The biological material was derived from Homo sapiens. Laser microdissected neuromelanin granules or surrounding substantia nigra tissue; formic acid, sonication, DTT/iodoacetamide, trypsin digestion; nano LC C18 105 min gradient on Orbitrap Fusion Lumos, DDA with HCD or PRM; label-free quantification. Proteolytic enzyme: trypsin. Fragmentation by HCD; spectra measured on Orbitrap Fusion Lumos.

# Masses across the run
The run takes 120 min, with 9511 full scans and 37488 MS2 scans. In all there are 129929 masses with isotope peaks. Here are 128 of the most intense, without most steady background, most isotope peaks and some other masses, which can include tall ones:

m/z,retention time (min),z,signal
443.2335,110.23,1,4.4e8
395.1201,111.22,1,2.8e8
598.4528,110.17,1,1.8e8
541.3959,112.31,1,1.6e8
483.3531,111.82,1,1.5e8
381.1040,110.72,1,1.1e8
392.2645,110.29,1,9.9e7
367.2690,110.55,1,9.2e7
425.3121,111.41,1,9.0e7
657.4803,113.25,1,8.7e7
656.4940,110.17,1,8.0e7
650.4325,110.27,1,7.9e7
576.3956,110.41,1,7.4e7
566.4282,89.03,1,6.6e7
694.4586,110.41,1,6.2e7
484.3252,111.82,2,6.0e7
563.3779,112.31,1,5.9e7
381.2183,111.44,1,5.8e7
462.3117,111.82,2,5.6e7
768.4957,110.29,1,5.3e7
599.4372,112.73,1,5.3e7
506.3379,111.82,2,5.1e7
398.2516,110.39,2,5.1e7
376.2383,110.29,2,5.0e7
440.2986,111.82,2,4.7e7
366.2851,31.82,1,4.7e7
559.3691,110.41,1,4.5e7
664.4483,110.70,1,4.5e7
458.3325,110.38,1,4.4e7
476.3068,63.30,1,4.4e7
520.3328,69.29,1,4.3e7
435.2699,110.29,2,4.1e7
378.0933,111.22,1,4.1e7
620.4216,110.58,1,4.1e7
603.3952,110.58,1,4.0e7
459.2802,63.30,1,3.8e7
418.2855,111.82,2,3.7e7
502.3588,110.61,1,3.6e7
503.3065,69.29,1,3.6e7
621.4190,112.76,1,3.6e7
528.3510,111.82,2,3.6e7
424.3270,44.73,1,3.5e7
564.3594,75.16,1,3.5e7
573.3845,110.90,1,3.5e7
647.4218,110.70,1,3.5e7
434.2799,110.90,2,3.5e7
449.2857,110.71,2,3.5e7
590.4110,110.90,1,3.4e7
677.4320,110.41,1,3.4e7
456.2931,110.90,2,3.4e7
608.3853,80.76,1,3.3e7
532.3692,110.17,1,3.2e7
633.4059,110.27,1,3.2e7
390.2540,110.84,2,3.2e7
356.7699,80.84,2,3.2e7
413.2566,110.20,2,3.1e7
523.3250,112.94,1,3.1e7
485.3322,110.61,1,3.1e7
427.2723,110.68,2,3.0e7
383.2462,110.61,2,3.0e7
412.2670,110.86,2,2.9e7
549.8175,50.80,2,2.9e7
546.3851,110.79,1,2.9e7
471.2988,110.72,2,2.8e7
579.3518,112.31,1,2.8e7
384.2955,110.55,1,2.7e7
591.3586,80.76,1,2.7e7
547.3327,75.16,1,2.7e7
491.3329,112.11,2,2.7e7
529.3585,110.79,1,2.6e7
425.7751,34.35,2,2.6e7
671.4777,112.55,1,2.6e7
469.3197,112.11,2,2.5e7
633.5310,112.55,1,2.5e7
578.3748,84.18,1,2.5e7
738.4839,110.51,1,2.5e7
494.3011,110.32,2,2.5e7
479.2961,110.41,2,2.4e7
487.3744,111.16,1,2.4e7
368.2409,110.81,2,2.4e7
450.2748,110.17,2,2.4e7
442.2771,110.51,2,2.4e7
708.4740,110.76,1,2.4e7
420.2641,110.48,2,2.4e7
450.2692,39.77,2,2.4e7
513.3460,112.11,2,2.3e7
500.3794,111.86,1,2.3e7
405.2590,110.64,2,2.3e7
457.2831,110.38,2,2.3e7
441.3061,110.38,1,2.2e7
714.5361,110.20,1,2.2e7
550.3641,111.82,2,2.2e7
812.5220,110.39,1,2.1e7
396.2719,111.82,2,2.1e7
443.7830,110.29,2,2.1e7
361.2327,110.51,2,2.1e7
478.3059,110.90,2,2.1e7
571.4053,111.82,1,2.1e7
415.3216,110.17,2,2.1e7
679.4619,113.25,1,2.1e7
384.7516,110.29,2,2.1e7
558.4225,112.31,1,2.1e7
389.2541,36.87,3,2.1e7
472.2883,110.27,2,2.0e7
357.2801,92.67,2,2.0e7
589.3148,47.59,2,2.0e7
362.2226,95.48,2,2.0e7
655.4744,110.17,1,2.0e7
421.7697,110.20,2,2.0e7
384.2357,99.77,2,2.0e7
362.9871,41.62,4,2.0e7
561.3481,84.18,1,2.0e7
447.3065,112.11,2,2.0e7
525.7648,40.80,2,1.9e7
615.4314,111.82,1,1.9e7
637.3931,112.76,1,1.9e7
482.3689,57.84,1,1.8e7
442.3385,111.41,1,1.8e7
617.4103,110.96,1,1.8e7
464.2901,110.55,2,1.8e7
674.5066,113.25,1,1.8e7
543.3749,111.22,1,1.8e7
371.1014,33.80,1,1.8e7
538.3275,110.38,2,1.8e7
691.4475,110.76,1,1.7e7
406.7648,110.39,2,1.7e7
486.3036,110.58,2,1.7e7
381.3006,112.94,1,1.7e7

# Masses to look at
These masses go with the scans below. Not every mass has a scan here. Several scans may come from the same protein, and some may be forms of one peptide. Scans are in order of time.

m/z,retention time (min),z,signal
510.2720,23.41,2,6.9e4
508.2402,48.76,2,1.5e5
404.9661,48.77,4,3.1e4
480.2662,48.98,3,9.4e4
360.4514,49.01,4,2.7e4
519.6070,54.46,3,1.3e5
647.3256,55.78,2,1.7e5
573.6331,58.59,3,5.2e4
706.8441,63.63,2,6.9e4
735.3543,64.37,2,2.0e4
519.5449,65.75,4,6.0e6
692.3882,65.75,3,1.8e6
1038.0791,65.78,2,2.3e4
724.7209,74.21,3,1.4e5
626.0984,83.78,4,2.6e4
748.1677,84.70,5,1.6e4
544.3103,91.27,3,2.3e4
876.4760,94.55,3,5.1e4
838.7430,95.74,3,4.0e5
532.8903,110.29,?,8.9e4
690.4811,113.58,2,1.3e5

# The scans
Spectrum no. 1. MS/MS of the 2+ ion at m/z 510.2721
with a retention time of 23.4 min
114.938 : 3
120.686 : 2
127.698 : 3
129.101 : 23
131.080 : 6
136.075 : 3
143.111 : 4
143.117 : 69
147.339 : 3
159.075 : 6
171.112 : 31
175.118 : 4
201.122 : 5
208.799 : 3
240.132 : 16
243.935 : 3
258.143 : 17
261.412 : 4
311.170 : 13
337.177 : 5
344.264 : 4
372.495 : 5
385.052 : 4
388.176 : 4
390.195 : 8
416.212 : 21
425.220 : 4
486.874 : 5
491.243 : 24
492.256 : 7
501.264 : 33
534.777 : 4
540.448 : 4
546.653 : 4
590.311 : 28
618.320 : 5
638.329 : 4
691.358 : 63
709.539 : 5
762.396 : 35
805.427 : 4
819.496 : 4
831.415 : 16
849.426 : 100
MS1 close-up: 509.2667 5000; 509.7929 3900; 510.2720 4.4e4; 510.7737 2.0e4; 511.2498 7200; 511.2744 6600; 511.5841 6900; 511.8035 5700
ID: GLSATVTGGQ[Deamidated]K
Confidence: 95%
From: Myelin proteolipid protein (PLP1, P60201)
Interpreted peaks: 129.101 = y1-18, 131.080 = int(SA-28), 143.117 = a2, 159.075 = int(SA), 171.112 = b2, 201.122 = int(LS), 240.132 = b3-18, 258.143 = b3, 311.170 = b4-18, 337.177 = y7-18^2, 390.195 = y4, 416.212 = y9-18^2, 425.220 = y9^2, 491.243 = y5, 501.264 = p-18^2, 590.311 = y6, 691.358 = y7, 762.396 = y8, 831.415 = y9-18, 849.426 = y9

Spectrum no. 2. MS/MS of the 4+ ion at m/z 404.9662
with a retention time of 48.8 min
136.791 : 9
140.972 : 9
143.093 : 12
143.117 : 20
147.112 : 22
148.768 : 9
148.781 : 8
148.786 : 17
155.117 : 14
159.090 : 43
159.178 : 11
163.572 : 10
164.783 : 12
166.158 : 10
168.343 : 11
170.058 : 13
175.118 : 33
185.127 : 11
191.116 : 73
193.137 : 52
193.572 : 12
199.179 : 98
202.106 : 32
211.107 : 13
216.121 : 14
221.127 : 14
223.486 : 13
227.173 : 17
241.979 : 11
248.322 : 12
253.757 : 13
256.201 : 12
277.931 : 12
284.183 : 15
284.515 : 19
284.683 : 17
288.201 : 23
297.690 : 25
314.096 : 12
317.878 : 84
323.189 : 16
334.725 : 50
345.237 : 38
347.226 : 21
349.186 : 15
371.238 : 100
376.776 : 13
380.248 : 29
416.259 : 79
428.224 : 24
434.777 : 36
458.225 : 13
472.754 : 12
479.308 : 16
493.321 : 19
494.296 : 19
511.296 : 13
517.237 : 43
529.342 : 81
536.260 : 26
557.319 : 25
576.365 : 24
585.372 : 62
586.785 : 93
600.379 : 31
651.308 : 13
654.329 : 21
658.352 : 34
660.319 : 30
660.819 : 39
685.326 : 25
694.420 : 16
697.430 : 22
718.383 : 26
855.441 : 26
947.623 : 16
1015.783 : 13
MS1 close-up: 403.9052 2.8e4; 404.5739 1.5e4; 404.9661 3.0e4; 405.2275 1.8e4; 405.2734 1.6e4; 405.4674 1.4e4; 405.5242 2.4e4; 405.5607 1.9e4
ID: LIAFTSEHSHFSLK
Confidence: 99%
From: Glutamate decarboxylase 2 (GAD2, Q05329)
Interpreted peaks: 147.112 = y1, 199.179 = a2, 227.173 = b2, 347.226 = y3, 428.224 = y7^2, 494.296 = y4, 536.260 = y9^2, 586.785 = y10^2, 651.308 = y11-18^2, 660.319 = y11^2, 660.819 = y11^2 M+1, 718.383 = y6, 855.441 = y7

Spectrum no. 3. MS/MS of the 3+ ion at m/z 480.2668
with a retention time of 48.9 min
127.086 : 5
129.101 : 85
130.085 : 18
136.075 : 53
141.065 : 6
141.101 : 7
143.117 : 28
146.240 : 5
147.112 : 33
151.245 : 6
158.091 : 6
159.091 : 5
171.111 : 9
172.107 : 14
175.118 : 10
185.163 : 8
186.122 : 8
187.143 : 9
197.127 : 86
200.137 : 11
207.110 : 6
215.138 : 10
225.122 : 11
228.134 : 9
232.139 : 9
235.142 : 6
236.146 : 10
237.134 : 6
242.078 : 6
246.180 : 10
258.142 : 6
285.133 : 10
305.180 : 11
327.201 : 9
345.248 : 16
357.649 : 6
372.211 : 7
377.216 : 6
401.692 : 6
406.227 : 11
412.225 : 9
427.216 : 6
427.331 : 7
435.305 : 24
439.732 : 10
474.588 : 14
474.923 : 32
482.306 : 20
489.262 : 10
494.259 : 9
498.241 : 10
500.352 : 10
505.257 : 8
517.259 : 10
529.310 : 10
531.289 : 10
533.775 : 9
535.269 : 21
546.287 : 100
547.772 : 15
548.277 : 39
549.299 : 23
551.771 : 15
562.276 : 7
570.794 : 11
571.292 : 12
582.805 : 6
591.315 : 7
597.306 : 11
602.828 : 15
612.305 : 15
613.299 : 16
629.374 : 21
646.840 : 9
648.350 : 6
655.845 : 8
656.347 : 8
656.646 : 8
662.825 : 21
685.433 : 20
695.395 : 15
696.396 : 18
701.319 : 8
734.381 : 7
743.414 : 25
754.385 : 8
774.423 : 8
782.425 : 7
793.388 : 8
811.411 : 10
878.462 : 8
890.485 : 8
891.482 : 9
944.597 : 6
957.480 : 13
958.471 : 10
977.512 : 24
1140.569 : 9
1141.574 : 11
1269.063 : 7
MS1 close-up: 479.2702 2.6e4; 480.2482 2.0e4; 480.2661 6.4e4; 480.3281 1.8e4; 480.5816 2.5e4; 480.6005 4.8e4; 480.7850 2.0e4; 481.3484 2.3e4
ID: KGIYSFNFHVVK
Confidence: 99%
From: Cerebellin-1 (CBLN1, P23435)
Interpreted peaks: 129.101 = y1-18, 130.085 = y1-17, 136.075 = imm. Y, 141.101 = b3-18^2, 147.112 = y1, 186.122 = b2, 246.180 = y2, 345.248 = y3, 372.211 = y6^2, 474.588 = p-17^3, 482.306 = y4, 489.262 = y8^2, 498.241 = int(NFHV), 531.289 = b5-18, 547.772 = b9^2, 549.299 = b5, 562.276 = y9-17^2, 570.794 = y9^2, 571.292 = y9^2 M+1, 597.306 = b10^2, 629.374 = y5, 646.840 = b11^2, 655.845 = y11^2, 656.347 = y11^2 M+1, 743.414 = y6, 793.388 = b7-17, 890.485 = y7, 957.480 = b8, 977.512 = y8, 1140.569 = y9, 1141.574 = y9 M+1

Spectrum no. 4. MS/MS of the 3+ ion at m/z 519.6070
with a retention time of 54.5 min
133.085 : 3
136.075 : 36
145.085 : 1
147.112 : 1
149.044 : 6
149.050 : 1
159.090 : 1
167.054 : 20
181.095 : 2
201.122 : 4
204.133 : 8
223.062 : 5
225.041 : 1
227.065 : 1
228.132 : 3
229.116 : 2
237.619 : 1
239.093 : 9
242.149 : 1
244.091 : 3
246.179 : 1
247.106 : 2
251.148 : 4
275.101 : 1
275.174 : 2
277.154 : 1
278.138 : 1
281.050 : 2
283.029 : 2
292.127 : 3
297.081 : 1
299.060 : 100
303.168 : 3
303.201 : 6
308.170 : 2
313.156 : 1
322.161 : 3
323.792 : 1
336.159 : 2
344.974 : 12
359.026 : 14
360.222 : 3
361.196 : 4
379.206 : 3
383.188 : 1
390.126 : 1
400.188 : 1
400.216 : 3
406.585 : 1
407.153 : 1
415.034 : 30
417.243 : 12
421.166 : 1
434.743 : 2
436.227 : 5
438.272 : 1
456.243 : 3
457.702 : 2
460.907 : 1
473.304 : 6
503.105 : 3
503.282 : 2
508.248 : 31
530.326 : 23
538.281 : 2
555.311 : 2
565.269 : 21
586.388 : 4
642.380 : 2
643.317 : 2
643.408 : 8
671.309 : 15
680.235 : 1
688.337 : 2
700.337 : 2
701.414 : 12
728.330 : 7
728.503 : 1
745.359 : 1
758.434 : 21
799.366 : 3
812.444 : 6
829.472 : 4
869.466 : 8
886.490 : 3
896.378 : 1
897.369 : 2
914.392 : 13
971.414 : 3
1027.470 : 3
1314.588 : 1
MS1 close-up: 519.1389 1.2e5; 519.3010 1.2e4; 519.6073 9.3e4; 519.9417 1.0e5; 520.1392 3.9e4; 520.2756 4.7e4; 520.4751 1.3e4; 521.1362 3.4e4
ID: no peptide assigned

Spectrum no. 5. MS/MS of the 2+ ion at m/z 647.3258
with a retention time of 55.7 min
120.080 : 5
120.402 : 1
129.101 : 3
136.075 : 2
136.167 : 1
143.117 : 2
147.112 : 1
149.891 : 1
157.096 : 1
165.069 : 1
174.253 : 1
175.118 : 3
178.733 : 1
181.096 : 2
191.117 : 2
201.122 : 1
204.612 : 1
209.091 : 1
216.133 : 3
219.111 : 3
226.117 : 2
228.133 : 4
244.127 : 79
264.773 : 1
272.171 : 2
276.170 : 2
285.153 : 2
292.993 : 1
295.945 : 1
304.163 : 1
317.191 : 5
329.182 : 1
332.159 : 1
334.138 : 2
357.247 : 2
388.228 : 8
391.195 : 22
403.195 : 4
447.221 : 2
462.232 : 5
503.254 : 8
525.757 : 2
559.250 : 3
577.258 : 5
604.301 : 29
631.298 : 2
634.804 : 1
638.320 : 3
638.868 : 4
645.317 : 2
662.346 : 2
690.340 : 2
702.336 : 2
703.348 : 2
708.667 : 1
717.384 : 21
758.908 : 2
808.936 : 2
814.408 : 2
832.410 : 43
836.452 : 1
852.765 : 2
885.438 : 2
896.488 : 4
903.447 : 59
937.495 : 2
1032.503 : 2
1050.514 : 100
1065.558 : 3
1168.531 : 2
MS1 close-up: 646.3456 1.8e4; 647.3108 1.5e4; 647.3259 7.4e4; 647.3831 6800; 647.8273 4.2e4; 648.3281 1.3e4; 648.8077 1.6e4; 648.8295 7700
ID: SK[Formyl]FADLTDAAAR
Confidence: 90%
From: Glial fibrillary acidic protein (GFAP, P14136)
Interpreted peaks: 120.080 = imm. F, 175.118 = y1, 191.117 = int(FA-28), 216.133 = a2, 219.111 = int(FA), 226.117 = b2-18, 244.127 = b2, 276.170 = int(K[Formyl]F-28), 304.163 = int(K[Formyl]F), 317.191 = y3, 334.138 = int(FAD), 388.228 = y4, 391.195 = b3, 447.221 = int(FADL), 462.232 = b4, 503.254 = y5, 525.757 = y10^2, 559.250 = b5-18, 577.258 = b5, 604.301 = y6, 638.320 = p-18^2, 662.346 = a6, 690.340 = b6, 717.384 = y7, 832.410 = y8, 885.438 = y9-18, 903.447 = y9, 1032.503 = y10-18, 1050.514 = y10

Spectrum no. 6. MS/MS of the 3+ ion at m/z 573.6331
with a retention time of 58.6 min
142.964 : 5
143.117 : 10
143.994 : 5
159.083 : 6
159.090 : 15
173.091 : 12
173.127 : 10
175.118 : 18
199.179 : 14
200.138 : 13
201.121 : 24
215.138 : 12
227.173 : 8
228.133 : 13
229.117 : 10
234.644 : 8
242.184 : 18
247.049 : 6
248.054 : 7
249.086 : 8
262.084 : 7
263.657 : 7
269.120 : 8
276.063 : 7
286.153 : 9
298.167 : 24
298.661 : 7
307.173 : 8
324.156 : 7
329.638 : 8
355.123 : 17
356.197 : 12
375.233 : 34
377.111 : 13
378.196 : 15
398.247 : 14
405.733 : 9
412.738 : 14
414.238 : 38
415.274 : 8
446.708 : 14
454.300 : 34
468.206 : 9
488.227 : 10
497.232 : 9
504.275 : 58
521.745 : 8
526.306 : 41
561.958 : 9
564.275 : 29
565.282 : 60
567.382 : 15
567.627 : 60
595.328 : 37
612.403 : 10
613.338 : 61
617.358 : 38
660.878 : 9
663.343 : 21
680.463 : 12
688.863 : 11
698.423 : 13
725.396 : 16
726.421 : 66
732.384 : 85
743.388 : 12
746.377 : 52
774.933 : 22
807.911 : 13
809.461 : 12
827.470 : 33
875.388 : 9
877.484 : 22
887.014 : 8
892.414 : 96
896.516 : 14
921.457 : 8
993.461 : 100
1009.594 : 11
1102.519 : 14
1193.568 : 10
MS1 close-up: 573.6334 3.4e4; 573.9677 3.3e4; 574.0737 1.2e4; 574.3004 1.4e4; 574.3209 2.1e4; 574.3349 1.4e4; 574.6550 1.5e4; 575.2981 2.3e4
ID: RQLQSLTC[Carbamidomethyl]DLESLR
Confidence: 99%
From: Glial fibrillary acidic protein (GFAP, P14136)
Interpreted peaks: 173.127 = int(SL-28), 175.118 = y1, 201.121 = int(SL), 215.138 = int(LT), 229.117 = int(DL), 262.084 = int(TC[Carbamidomethyl]), 263.657 = b4^2, 276.063 = int(C[Carbamidomethyl]D), 298.167 = b5-18^2, 298.661 = b5-17^2, 307.173 = b5^2, 375.233 = y3, 377.111 = int(TC[Carbamidomethyl]D), 398.247 = b3, 414.238 = b7^2, 446.708 = y7^2, 488.227 = y8-18^2, 497.232 = y8^2, 504.275 = y4, 526.306 = b4, 567.627 = p-18^3, 595.328 = b5-18, 613.338 = b5, 617.358 = y5, 698.423 = a6, 726.421 = b6, 732.384 = y6, 809.461 = b7-18, 827.470 = b7, 875.388 = y7-17, 892.414 = y7, 993.461 = y8, 1102.519 = b9, 1193.568 = y10

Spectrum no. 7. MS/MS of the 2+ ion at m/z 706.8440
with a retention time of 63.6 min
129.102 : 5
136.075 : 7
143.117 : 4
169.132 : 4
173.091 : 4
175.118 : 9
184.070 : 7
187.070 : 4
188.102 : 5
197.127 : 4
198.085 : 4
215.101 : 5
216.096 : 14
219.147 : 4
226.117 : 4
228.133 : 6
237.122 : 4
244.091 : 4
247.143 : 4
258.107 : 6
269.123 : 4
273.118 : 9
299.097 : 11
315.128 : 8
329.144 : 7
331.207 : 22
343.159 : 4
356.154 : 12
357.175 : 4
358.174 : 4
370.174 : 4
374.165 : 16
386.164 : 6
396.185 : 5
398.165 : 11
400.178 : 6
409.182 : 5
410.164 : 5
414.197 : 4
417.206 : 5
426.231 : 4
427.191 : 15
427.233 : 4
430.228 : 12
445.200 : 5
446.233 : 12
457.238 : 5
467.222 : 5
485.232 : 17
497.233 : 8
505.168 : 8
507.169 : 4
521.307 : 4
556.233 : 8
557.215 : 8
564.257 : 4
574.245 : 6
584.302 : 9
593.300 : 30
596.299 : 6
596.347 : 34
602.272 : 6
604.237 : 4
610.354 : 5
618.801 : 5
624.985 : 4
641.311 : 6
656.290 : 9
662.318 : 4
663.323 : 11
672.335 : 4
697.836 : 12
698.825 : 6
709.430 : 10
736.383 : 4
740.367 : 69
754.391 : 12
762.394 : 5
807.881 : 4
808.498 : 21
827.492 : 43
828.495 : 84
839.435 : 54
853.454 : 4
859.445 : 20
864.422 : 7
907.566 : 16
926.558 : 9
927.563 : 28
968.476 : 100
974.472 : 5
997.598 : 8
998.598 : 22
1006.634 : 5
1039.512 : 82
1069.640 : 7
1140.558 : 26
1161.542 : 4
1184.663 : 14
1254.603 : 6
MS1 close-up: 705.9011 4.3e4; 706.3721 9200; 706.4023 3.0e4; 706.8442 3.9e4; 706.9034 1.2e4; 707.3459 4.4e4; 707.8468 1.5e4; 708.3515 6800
ID: ASNTAEVFFDGVR
Confidence: 99%
From: Very long-chain specific acyl-CoA dehydrogenase, mitochondrial (ACADVL, P49748)
Interpreted peaks: 173.091 = int(TA), 175.118 = y1, 188.102 = int(NT-28), 198.085 = int(NT-18), 216.096 = int(NT), 219.147 = int(VF-28), 247.143 = int(VF), 273.118 = b3, 331.207 = y3, 356.154 = b4-18, 374.165 = b4, 417.206 = a5, 427.191 = b5-18, 445.200 = b5, 446.233 = y4, 556.233 = b6-18, 557.215 = b6-17, 574.245 = b6, 593.300 = y5, 618.801 = y11-18^2, 656.290 = b7-17, 662.318 = y12-18^2, 697.836 = p-18^2, 740.367 = y6, 839.435 = y7, 968.476 = y8, 1039.512 = y9, 1140.558 = y10, 1254.603 = y11
Likely co-fragmented peptide: GAVDAAVPTNIIAAK, 2+, precursor 705.90. Ions: 228.133 = b3, 343.159 = b4, 414.197 = b5, 485.232 = b6, 584.302 = b7, 827.492 = y8, 926.558 = y9, 997.598 = y10

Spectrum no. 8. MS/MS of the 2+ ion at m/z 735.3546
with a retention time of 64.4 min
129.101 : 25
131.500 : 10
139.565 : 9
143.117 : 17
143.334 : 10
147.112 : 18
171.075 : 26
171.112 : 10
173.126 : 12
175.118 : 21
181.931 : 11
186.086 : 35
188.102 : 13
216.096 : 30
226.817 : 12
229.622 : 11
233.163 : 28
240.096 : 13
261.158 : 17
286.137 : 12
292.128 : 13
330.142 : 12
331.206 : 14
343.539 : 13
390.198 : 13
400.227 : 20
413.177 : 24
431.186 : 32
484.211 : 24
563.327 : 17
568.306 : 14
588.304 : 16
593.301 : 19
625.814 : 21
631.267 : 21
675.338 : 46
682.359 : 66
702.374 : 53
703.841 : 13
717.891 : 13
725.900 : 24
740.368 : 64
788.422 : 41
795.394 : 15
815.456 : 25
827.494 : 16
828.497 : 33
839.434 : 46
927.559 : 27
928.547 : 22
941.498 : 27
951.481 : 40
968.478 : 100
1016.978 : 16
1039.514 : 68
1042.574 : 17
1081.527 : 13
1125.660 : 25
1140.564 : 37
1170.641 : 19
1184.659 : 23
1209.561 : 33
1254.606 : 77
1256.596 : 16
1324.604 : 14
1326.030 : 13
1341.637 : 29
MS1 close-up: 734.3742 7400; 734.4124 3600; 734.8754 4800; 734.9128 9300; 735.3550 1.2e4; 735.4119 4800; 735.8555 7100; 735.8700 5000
Compared with scan 7, this peptide measures about 57.02 Da heavier. Recurring here: that scan's y3, y5, y6, y7, y8, y9, y10 and y11. Shifted by that mass: scan 7's b3 to 330.142, b4 to 431.186, b6 to 631.267.
ID: [Carbamidomethyl]-ASNTAEVFFDGVR
Confidence: 85%
From: Very long-chain specific acyl-CoA dehydrogenase, mitochondrial (ACADVL, P49748)
Interpreted peaks: 175.118 = y1, 188.102 = a2, 216.096 = b2, 330.142 = b3, 331.206 = y3, 413.177 = b4-18, 431.186 = b4, 484.211 = b5-18, 593.301 = y5, 631.267 = b6, 740.368 = y6, 839.434 = y7, 968.478 = y8, 1039.514 = y9, 1140.564 = y10, 1254.606 = y11, 1324.604 = y12-17, 1341.637 = y12

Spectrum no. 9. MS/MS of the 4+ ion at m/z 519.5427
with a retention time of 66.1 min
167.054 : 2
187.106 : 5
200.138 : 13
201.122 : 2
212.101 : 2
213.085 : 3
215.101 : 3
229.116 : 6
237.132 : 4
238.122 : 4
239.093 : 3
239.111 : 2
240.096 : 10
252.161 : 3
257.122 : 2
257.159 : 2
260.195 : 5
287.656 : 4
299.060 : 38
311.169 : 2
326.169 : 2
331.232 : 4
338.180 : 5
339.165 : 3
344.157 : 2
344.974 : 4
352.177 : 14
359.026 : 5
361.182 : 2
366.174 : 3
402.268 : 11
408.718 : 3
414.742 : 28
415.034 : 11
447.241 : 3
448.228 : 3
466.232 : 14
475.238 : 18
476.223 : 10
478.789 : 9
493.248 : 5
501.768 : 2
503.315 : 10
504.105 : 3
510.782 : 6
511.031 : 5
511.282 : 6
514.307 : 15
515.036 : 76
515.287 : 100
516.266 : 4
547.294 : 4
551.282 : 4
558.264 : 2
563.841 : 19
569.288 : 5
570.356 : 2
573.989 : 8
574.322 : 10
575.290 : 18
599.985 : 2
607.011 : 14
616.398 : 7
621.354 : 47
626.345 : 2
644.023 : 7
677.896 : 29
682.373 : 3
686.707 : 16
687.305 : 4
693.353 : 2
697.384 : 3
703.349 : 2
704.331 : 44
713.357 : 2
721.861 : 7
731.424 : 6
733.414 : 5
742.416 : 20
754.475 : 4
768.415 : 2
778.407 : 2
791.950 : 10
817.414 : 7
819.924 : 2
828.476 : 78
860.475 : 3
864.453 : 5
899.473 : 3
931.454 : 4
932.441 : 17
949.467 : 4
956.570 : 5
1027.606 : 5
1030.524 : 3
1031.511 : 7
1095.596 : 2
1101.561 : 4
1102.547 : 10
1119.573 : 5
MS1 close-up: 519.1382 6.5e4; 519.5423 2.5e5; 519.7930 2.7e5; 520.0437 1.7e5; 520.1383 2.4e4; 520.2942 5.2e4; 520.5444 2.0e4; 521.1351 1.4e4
ID: QQVHVELDVAKPDLTAALK
Confidence: 99%
From: Glial fibrillary acidic protein (GFAP, P14136)
Interpreted peaks: 187.106 = int(DV-28), 200.138 = int(AK), 201.122 = int(VE-28), 213.085 = int(PD), 215.101 = int(DV), 229.116 = int(VE), 237.132 = int(VH), 238.122 = b4-18^2, 239.111 = b2-18, 240.096 = b2-17, 252.161 = y5^2, 257.122 = b2, 260.195 = y2, 287.656 = b5-18^2, 326.169 = int(PDL), 331.232 = y3, 338.180 = b3-18, 339.165 = b3-17, 352.177 = b6-18^2, 361.182 = b6^2, 366.174 = int(HVE), 402.268 = y4, 408.718 = b7-18^2, 414.742 = y8^2, 466.232 = b8-18^2, 475.238 = b8^2, 476.223 = b4-17, 478.789 = y9^2, 493.248 = b4, 503.315 = y5, 514.307 = y10^2, 515.036 = p-18^4, 515.287 = p-17^4, 551.282 = b10-18^2, 563.841 = y11^2, 569.288 = int(PDLTAA), 573.989 = y16^3, 574.322 = y16^3 M+1, 575.290 = b5-17, 607.011 = y17^3, 616.398 = y6, 621.354 = y12^2, 677.896 = y13^2, 703.349 = b6-18, 704.331 = b6-17, 721.861 = b13-17^2, 731.424 = y7, 733.414 = y14-18^2, 742.416 = y14^2, 778.407 = b14-17^2, 791.950 = y15^2, 817.414 = b7-17, 828.476 = y8, 860.475 = y16^2, 864.453 = b16-17^2, 899.473 = b17-18^2, 931.454 = b8-18, 932.441 = b8-17, 949.467 = b8, 956.570 = y9, 1027.606 = y10, 1030.524 = b9-18, 1031.511 = b9-17, 1101.561 = b10-18, 1102.547 = b10-17, 1119.573 = b10

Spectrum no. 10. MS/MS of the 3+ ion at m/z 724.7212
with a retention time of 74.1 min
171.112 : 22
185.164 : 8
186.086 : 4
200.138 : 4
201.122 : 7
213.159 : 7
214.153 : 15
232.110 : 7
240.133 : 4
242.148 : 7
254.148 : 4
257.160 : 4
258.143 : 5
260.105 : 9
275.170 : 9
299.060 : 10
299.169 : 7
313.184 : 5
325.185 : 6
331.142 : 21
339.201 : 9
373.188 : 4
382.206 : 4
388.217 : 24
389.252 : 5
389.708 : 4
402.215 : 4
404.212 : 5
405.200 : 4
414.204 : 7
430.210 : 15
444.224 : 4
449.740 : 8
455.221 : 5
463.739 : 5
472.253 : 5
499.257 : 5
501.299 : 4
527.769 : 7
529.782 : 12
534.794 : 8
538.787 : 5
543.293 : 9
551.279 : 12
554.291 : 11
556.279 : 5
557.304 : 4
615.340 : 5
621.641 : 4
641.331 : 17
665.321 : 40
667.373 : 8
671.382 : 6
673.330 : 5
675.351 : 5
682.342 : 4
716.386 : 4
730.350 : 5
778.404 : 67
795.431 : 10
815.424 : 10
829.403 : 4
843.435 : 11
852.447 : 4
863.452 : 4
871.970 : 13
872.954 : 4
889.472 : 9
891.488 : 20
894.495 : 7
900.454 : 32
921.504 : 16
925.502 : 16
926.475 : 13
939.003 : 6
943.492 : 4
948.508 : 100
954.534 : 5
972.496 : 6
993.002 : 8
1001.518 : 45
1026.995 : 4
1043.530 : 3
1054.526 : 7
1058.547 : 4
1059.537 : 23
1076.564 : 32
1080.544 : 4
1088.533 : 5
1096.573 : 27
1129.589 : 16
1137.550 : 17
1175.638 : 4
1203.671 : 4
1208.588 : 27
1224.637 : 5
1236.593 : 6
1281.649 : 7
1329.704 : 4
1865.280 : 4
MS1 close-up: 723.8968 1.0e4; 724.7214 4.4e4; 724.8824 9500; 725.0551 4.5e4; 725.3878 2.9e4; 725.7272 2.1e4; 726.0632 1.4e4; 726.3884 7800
ID: AVC[Carbamidomethyl]VLKGDGPVQGIINFEQK
Confidence: 99%
From: Superoxide dismutase [Cu-Zn] (SOD1, P00441)
Interpreted peaks: 171.112 = b2, 185.164 = int(VL-28), 186.086 = int(QG), 213.159 = int(VL), 232.110 = int(VC[Carbamidomethyl]-28), 254.148 = int(GPV), 257.160 = y2-18, 258.143 = y2-17, 260.105 = int(VC[Carbamidomethyl]), 275.170 = y2, 299.169 = int(QGI), 325.185 = int(PVQ), 331.142 = b3, 373.188 = int(C[Carbamidomethyl]VL), 382.206 = int(GPVQ), 389.708 = y6^2, 402.215 = a4, 404.212 = y3, 430.210 = b4, 472.253 = int(VC[Carbamidomethyl]VL), 499.257 = b10^2, 529.782 = y9-18^2, 538.787 = y9^2, 543.293 = b5, 551.279 = y4, 641.331 = b13^2, 665.321 = y5, 671.382 = b6, 778.404 = y6, 815.424 = y15^2, 843.435 = b8, 863.452 = y16-17^2, 871.970 = y16^2, 891.488 = y7, 900.454 = b9, 921.504 = y17^2, 948.508 = y8, 993.002 = y18-17^2, 1001.518 = y18^2, 1058.547 = y9-18, 1059.537 = y9-17, 1076.564 = y9, 1096.573 = b11, 1175.638 = y10, 1224.637 = b12, 1281.649 = b13, 1329.704 = y12

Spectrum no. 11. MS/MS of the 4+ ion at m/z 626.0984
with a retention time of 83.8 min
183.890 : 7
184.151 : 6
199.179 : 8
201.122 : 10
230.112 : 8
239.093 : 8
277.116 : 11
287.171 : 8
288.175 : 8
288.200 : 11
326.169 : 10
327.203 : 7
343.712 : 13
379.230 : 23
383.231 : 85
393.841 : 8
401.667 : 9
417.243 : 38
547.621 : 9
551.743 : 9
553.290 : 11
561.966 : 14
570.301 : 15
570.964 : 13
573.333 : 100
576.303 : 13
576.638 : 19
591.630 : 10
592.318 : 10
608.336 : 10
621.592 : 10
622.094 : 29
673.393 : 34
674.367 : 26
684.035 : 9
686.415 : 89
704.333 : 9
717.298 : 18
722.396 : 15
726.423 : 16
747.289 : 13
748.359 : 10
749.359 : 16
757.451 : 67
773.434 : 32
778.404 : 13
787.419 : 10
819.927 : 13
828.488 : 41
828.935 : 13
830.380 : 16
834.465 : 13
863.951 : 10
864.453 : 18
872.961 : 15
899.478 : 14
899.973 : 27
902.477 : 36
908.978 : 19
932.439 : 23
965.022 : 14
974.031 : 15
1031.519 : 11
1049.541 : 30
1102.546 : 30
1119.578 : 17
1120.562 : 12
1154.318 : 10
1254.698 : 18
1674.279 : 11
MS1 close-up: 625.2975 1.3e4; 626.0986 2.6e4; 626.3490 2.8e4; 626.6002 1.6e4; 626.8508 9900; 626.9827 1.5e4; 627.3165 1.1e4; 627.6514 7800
ID: QQVHVELDVAKPDLTAALK[Formyl]EIR
Confidence: 40%
From: Glial fibrillary acidic protein (GFAP, P14136), if the peptide is right
Interpreted peaks: 287.171 = y4^2, 288.200 = y2, 326.169 = int(PDL), 343.712 = y5^2, 379.230 = y6^2, 417.243 = y3, 573.333 = y4, 592.318 = b5, 621.592 = p-18^4, 686.415 = y5, 704.333 = b6-17, 757.451 = y6, 778.404 = b14-17^2, 828.488 = y7, 828.935 = b15-17^2, 834.465 = y15^2, 863.951 = b16-18^2, 864.453 = b16-17^2, 872.961 = b16^2, 899.478 = b17-18^2, 899.973 = b17-17^2, 932.439 = b8-17, 965.022 = b18^2, 1031.519 = b9-17, 1102.546 = b10-17, 1119.578 = b10, 1254.698 = y11

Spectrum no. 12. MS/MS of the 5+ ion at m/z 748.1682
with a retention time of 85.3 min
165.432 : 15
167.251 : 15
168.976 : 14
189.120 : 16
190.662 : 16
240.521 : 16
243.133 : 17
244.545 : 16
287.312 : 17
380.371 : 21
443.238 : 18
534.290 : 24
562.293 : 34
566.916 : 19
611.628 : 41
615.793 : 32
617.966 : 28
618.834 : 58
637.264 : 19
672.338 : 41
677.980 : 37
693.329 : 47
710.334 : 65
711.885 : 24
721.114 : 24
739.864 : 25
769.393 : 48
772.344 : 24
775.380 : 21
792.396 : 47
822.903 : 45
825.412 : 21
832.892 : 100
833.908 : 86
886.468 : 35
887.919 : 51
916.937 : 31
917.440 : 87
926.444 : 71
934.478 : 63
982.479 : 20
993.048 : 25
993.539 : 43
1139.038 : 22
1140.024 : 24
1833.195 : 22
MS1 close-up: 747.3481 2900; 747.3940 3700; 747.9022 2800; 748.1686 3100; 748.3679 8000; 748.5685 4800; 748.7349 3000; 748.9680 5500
ID: HVGDLGNVTADKDGVADVSIEDSVISLSGDH[Oxidation]C[Carbamidomethyl]IIGR
Confidence: 35%
From: Superoxide dismutase [Cu-Zn] (SOD1, P00441), if the peptide is right
Interpreted peaks: 615.793 = y11^2, 672.338 = y12^2, 693.329 = b7, 739.864 = b15^2, 775.380 = b16^2, 792.396 = b8, 822.903 = y15^2, 832.892 = b17^2, 916.937 = b19-18^2, 917.440 = b19-17^2, 982.479 = b20^2, 1139.038 = b23-18^2

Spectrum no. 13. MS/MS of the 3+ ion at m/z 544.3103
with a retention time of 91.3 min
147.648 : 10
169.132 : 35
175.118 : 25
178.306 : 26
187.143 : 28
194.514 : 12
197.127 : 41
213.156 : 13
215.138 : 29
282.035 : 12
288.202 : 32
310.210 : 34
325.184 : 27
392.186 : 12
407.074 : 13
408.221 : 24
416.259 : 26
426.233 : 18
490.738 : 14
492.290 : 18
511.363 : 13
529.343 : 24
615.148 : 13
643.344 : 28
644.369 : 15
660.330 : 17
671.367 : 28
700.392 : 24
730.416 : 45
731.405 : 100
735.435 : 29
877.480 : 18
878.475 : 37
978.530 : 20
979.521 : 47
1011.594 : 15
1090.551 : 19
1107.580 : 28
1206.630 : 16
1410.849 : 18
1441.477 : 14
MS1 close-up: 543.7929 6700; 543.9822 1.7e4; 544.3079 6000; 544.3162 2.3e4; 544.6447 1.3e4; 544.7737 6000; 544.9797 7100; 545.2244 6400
ID: ITIPVQTFSN[Deamidated]LQIR
Confidence: 99%
From: Glial fibrillary acidic protein (GFAP, P14136)
Interpreted peaks: 175.118 = y1, 187.143 = a2, 197.127 = b2-18, 215.138 = b2, 288.202 = y2, 310.210 = b3-18, 325.184 = int(PVQ), 416.259 = y3, 426.233 = int(PVQT), 529.343 = y4, 643.344 = y11-18^2, 644.369 = y5, 660.330 = int(PVQTFS), 731.405 = y6, 735.435 = b7-18, 878.475 = y7, 979.521 = y8, 1090.551 = y9-17, 1107.580 = y9, 1206.630 = y10

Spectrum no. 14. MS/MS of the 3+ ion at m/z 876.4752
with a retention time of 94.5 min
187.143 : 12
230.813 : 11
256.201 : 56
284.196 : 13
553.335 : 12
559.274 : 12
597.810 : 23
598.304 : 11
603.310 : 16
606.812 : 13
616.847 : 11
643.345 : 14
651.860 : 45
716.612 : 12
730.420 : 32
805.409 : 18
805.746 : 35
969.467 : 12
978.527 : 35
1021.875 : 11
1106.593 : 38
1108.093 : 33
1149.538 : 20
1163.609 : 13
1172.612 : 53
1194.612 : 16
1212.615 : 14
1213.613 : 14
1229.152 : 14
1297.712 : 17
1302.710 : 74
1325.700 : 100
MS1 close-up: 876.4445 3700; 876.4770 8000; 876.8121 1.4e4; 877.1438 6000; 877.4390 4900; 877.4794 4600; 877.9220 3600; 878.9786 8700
ID: [Carbamidomethyl]-LLEGEENRITIPVQTFSNLQIR
Confidence: 30%
From: Glial fibrillary acidic protein (GFAP, P14136), if the peptide is right
Interpreted peaks: 256.201 = a2, 284.196 = b2, 597.810 = b10-18^2, 598.304 = b10-17^2, 606.812 = b10^2, 643.345 = y11-17^2, 651.860 = y11^2, 730.420 = y6, 978.527 = y8, 1106.593 = y9, 1108.093 = y19^2, 1163.609 = y20-18^2, 1172.612 = y20^2, 1194.612 = b10-18, 1212.615 = b10, 1213.613 = b10 M+1, 1229.152 = y21^2, 1297.712 = a11, 1302.710 = y11, 1325.700 = b11

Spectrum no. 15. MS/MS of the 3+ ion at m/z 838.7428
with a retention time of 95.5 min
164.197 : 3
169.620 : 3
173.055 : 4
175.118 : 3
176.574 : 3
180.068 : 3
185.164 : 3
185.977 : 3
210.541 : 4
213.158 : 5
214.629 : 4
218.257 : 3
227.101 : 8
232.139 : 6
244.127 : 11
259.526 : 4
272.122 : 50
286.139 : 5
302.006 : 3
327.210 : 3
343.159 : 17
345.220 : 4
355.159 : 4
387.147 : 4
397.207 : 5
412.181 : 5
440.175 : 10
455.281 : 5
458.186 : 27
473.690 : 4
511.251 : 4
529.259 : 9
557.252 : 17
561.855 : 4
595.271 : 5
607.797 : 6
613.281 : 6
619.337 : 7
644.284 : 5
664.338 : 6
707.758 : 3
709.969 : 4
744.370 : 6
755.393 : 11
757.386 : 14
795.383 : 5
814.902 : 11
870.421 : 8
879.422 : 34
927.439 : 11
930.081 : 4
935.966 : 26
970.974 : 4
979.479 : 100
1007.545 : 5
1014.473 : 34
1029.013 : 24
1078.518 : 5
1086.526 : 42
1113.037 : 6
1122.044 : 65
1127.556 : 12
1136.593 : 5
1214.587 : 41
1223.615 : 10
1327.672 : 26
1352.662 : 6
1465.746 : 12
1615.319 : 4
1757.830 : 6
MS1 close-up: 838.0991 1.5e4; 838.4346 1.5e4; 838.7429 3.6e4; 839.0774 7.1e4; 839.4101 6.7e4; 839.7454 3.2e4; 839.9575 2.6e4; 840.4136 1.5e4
ID: DGVADVSIEDSVISLSGDHC[Carbamidomethyl]IIGR
Confidence: 99%
From: Superoxide dismutase [Cu-Zn] (SOD1, P00441)
Interpreted peaks: 173.055 = b2, 175.118 = y1, 185.164 = int(VI-28), 213.158 = int(VI), 232.139 = y2, 244.127 = a3, 272.122 = b3, 286.139 = int(VAD), 327.210 = y3-18, 343.159 = b4, 345.220 = y3, 440.175 = b5-18, 458.186 = b5, 529.259 = a6, 557.252 = b6, 607.797 = y11^2, 644.284 = b7, 664.338 = y12^2, 755.393 = y6, 757.386 = y14^2, 814.902 = y15^2, 870.421 = y7, 879.422 = y16^2, 927.439 = y8, 935.966 = y17^2, 970.974 = y18-17^2, 979.479 = y18^2, 1014.473 = y9, 1029.013 = y19^2, 1086.526 = y20^2, 1113.037 = y21-18^2, 1122.044 = y21^2, 1127.556 = y10, 1214.587 = y11, 1327.672 = y12, 1757.830 = y16

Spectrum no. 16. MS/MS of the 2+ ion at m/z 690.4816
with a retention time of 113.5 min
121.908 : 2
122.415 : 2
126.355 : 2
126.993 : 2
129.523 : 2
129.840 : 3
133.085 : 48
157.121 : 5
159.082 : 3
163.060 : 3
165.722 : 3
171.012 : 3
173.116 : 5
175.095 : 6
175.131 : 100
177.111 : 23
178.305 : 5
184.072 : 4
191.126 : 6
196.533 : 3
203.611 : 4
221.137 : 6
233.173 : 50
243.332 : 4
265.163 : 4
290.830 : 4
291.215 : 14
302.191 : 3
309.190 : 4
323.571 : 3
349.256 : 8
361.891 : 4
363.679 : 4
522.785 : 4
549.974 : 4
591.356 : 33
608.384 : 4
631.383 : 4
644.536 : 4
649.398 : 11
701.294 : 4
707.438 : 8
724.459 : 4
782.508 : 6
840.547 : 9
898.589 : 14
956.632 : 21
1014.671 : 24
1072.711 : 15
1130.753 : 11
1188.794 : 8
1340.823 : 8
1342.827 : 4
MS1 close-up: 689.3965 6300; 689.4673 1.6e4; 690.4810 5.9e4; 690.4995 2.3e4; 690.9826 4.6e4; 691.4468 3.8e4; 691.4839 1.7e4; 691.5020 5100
ID: no confident match

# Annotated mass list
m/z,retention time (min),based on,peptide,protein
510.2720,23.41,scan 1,GLSATVTGGQ[Deamidated]K,PLP1
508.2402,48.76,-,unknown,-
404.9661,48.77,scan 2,LIAFTSEHSHFSLK,GAD2
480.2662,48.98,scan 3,KGIYSFNFHVVK,CBLN1
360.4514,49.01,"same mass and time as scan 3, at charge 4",KGIYSFNFHVVK,CBLN1
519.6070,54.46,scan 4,unknown,-
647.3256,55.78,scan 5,SK[Formyl]FADLTDAAAR,GFAP
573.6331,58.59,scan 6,RQLQSLTC[Carbamidomethyl]DLESLR,GFAP
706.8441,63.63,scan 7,ASNTAEVFFDGVR,ACADVL
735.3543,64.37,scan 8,[Carbamidomethyl]-ASNTAEVFFDGVR,ACADVL
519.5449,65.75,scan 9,QQVHVELDVAKPDLTAALK,GFAP
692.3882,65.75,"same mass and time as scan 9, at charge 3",QQVHVELDVAKPDLTAALK,GFAP
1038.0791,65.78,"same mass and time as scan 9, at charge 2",QQVHVELDVAKPDLTAALK,GFAP
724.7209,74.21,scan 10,AVC[Carbamidomethyl]VLKGDGPVQGIINFEQK,SOD1
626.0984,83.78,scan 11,QQVHVELDVAKPDLTAALK[Formyl]EIR (only a guess),"GFAP, if the peptide is right"
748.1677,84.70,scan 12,HVGDLGNVTADKDGVADVSIEDSVISLSGDH[Oxidation]C[Carbamidomethyl]IIGR (only a guess),"SOD1, if the peptide is right"
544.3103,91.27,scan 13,ITIPVQTFSN[Deamidated]LQIR,GFAP
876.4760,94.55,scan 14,[Carbamidomethyl]-LLEGEENRITIPVQTFSNLQIR (only a guess),"GFAP, if the peptide is right"
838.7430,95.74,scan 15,DGVADVSIEDSVISLSGDHC[Carbamidomethyl]IIGR,SOD1
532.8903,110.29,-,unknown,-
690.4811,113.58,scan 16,unknown,-

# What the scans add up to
- Scans 5, 6, 9 and 13: 4 peptides of Glial fibrillary acidic protein (GFAP, P14136). These scans cover residues 218-236, 259-270, 287-300 and 377-390 of its 432 residues. Scans 11 and 14 may belong here too.
- Scans 10 and 15: 2 peptides of Superoxide dismutase [Cu-Zn] (SOD1, P00441). These scans cover residues 5-24 and 93-116 of its 154 residues. Scan 12 may belong here too.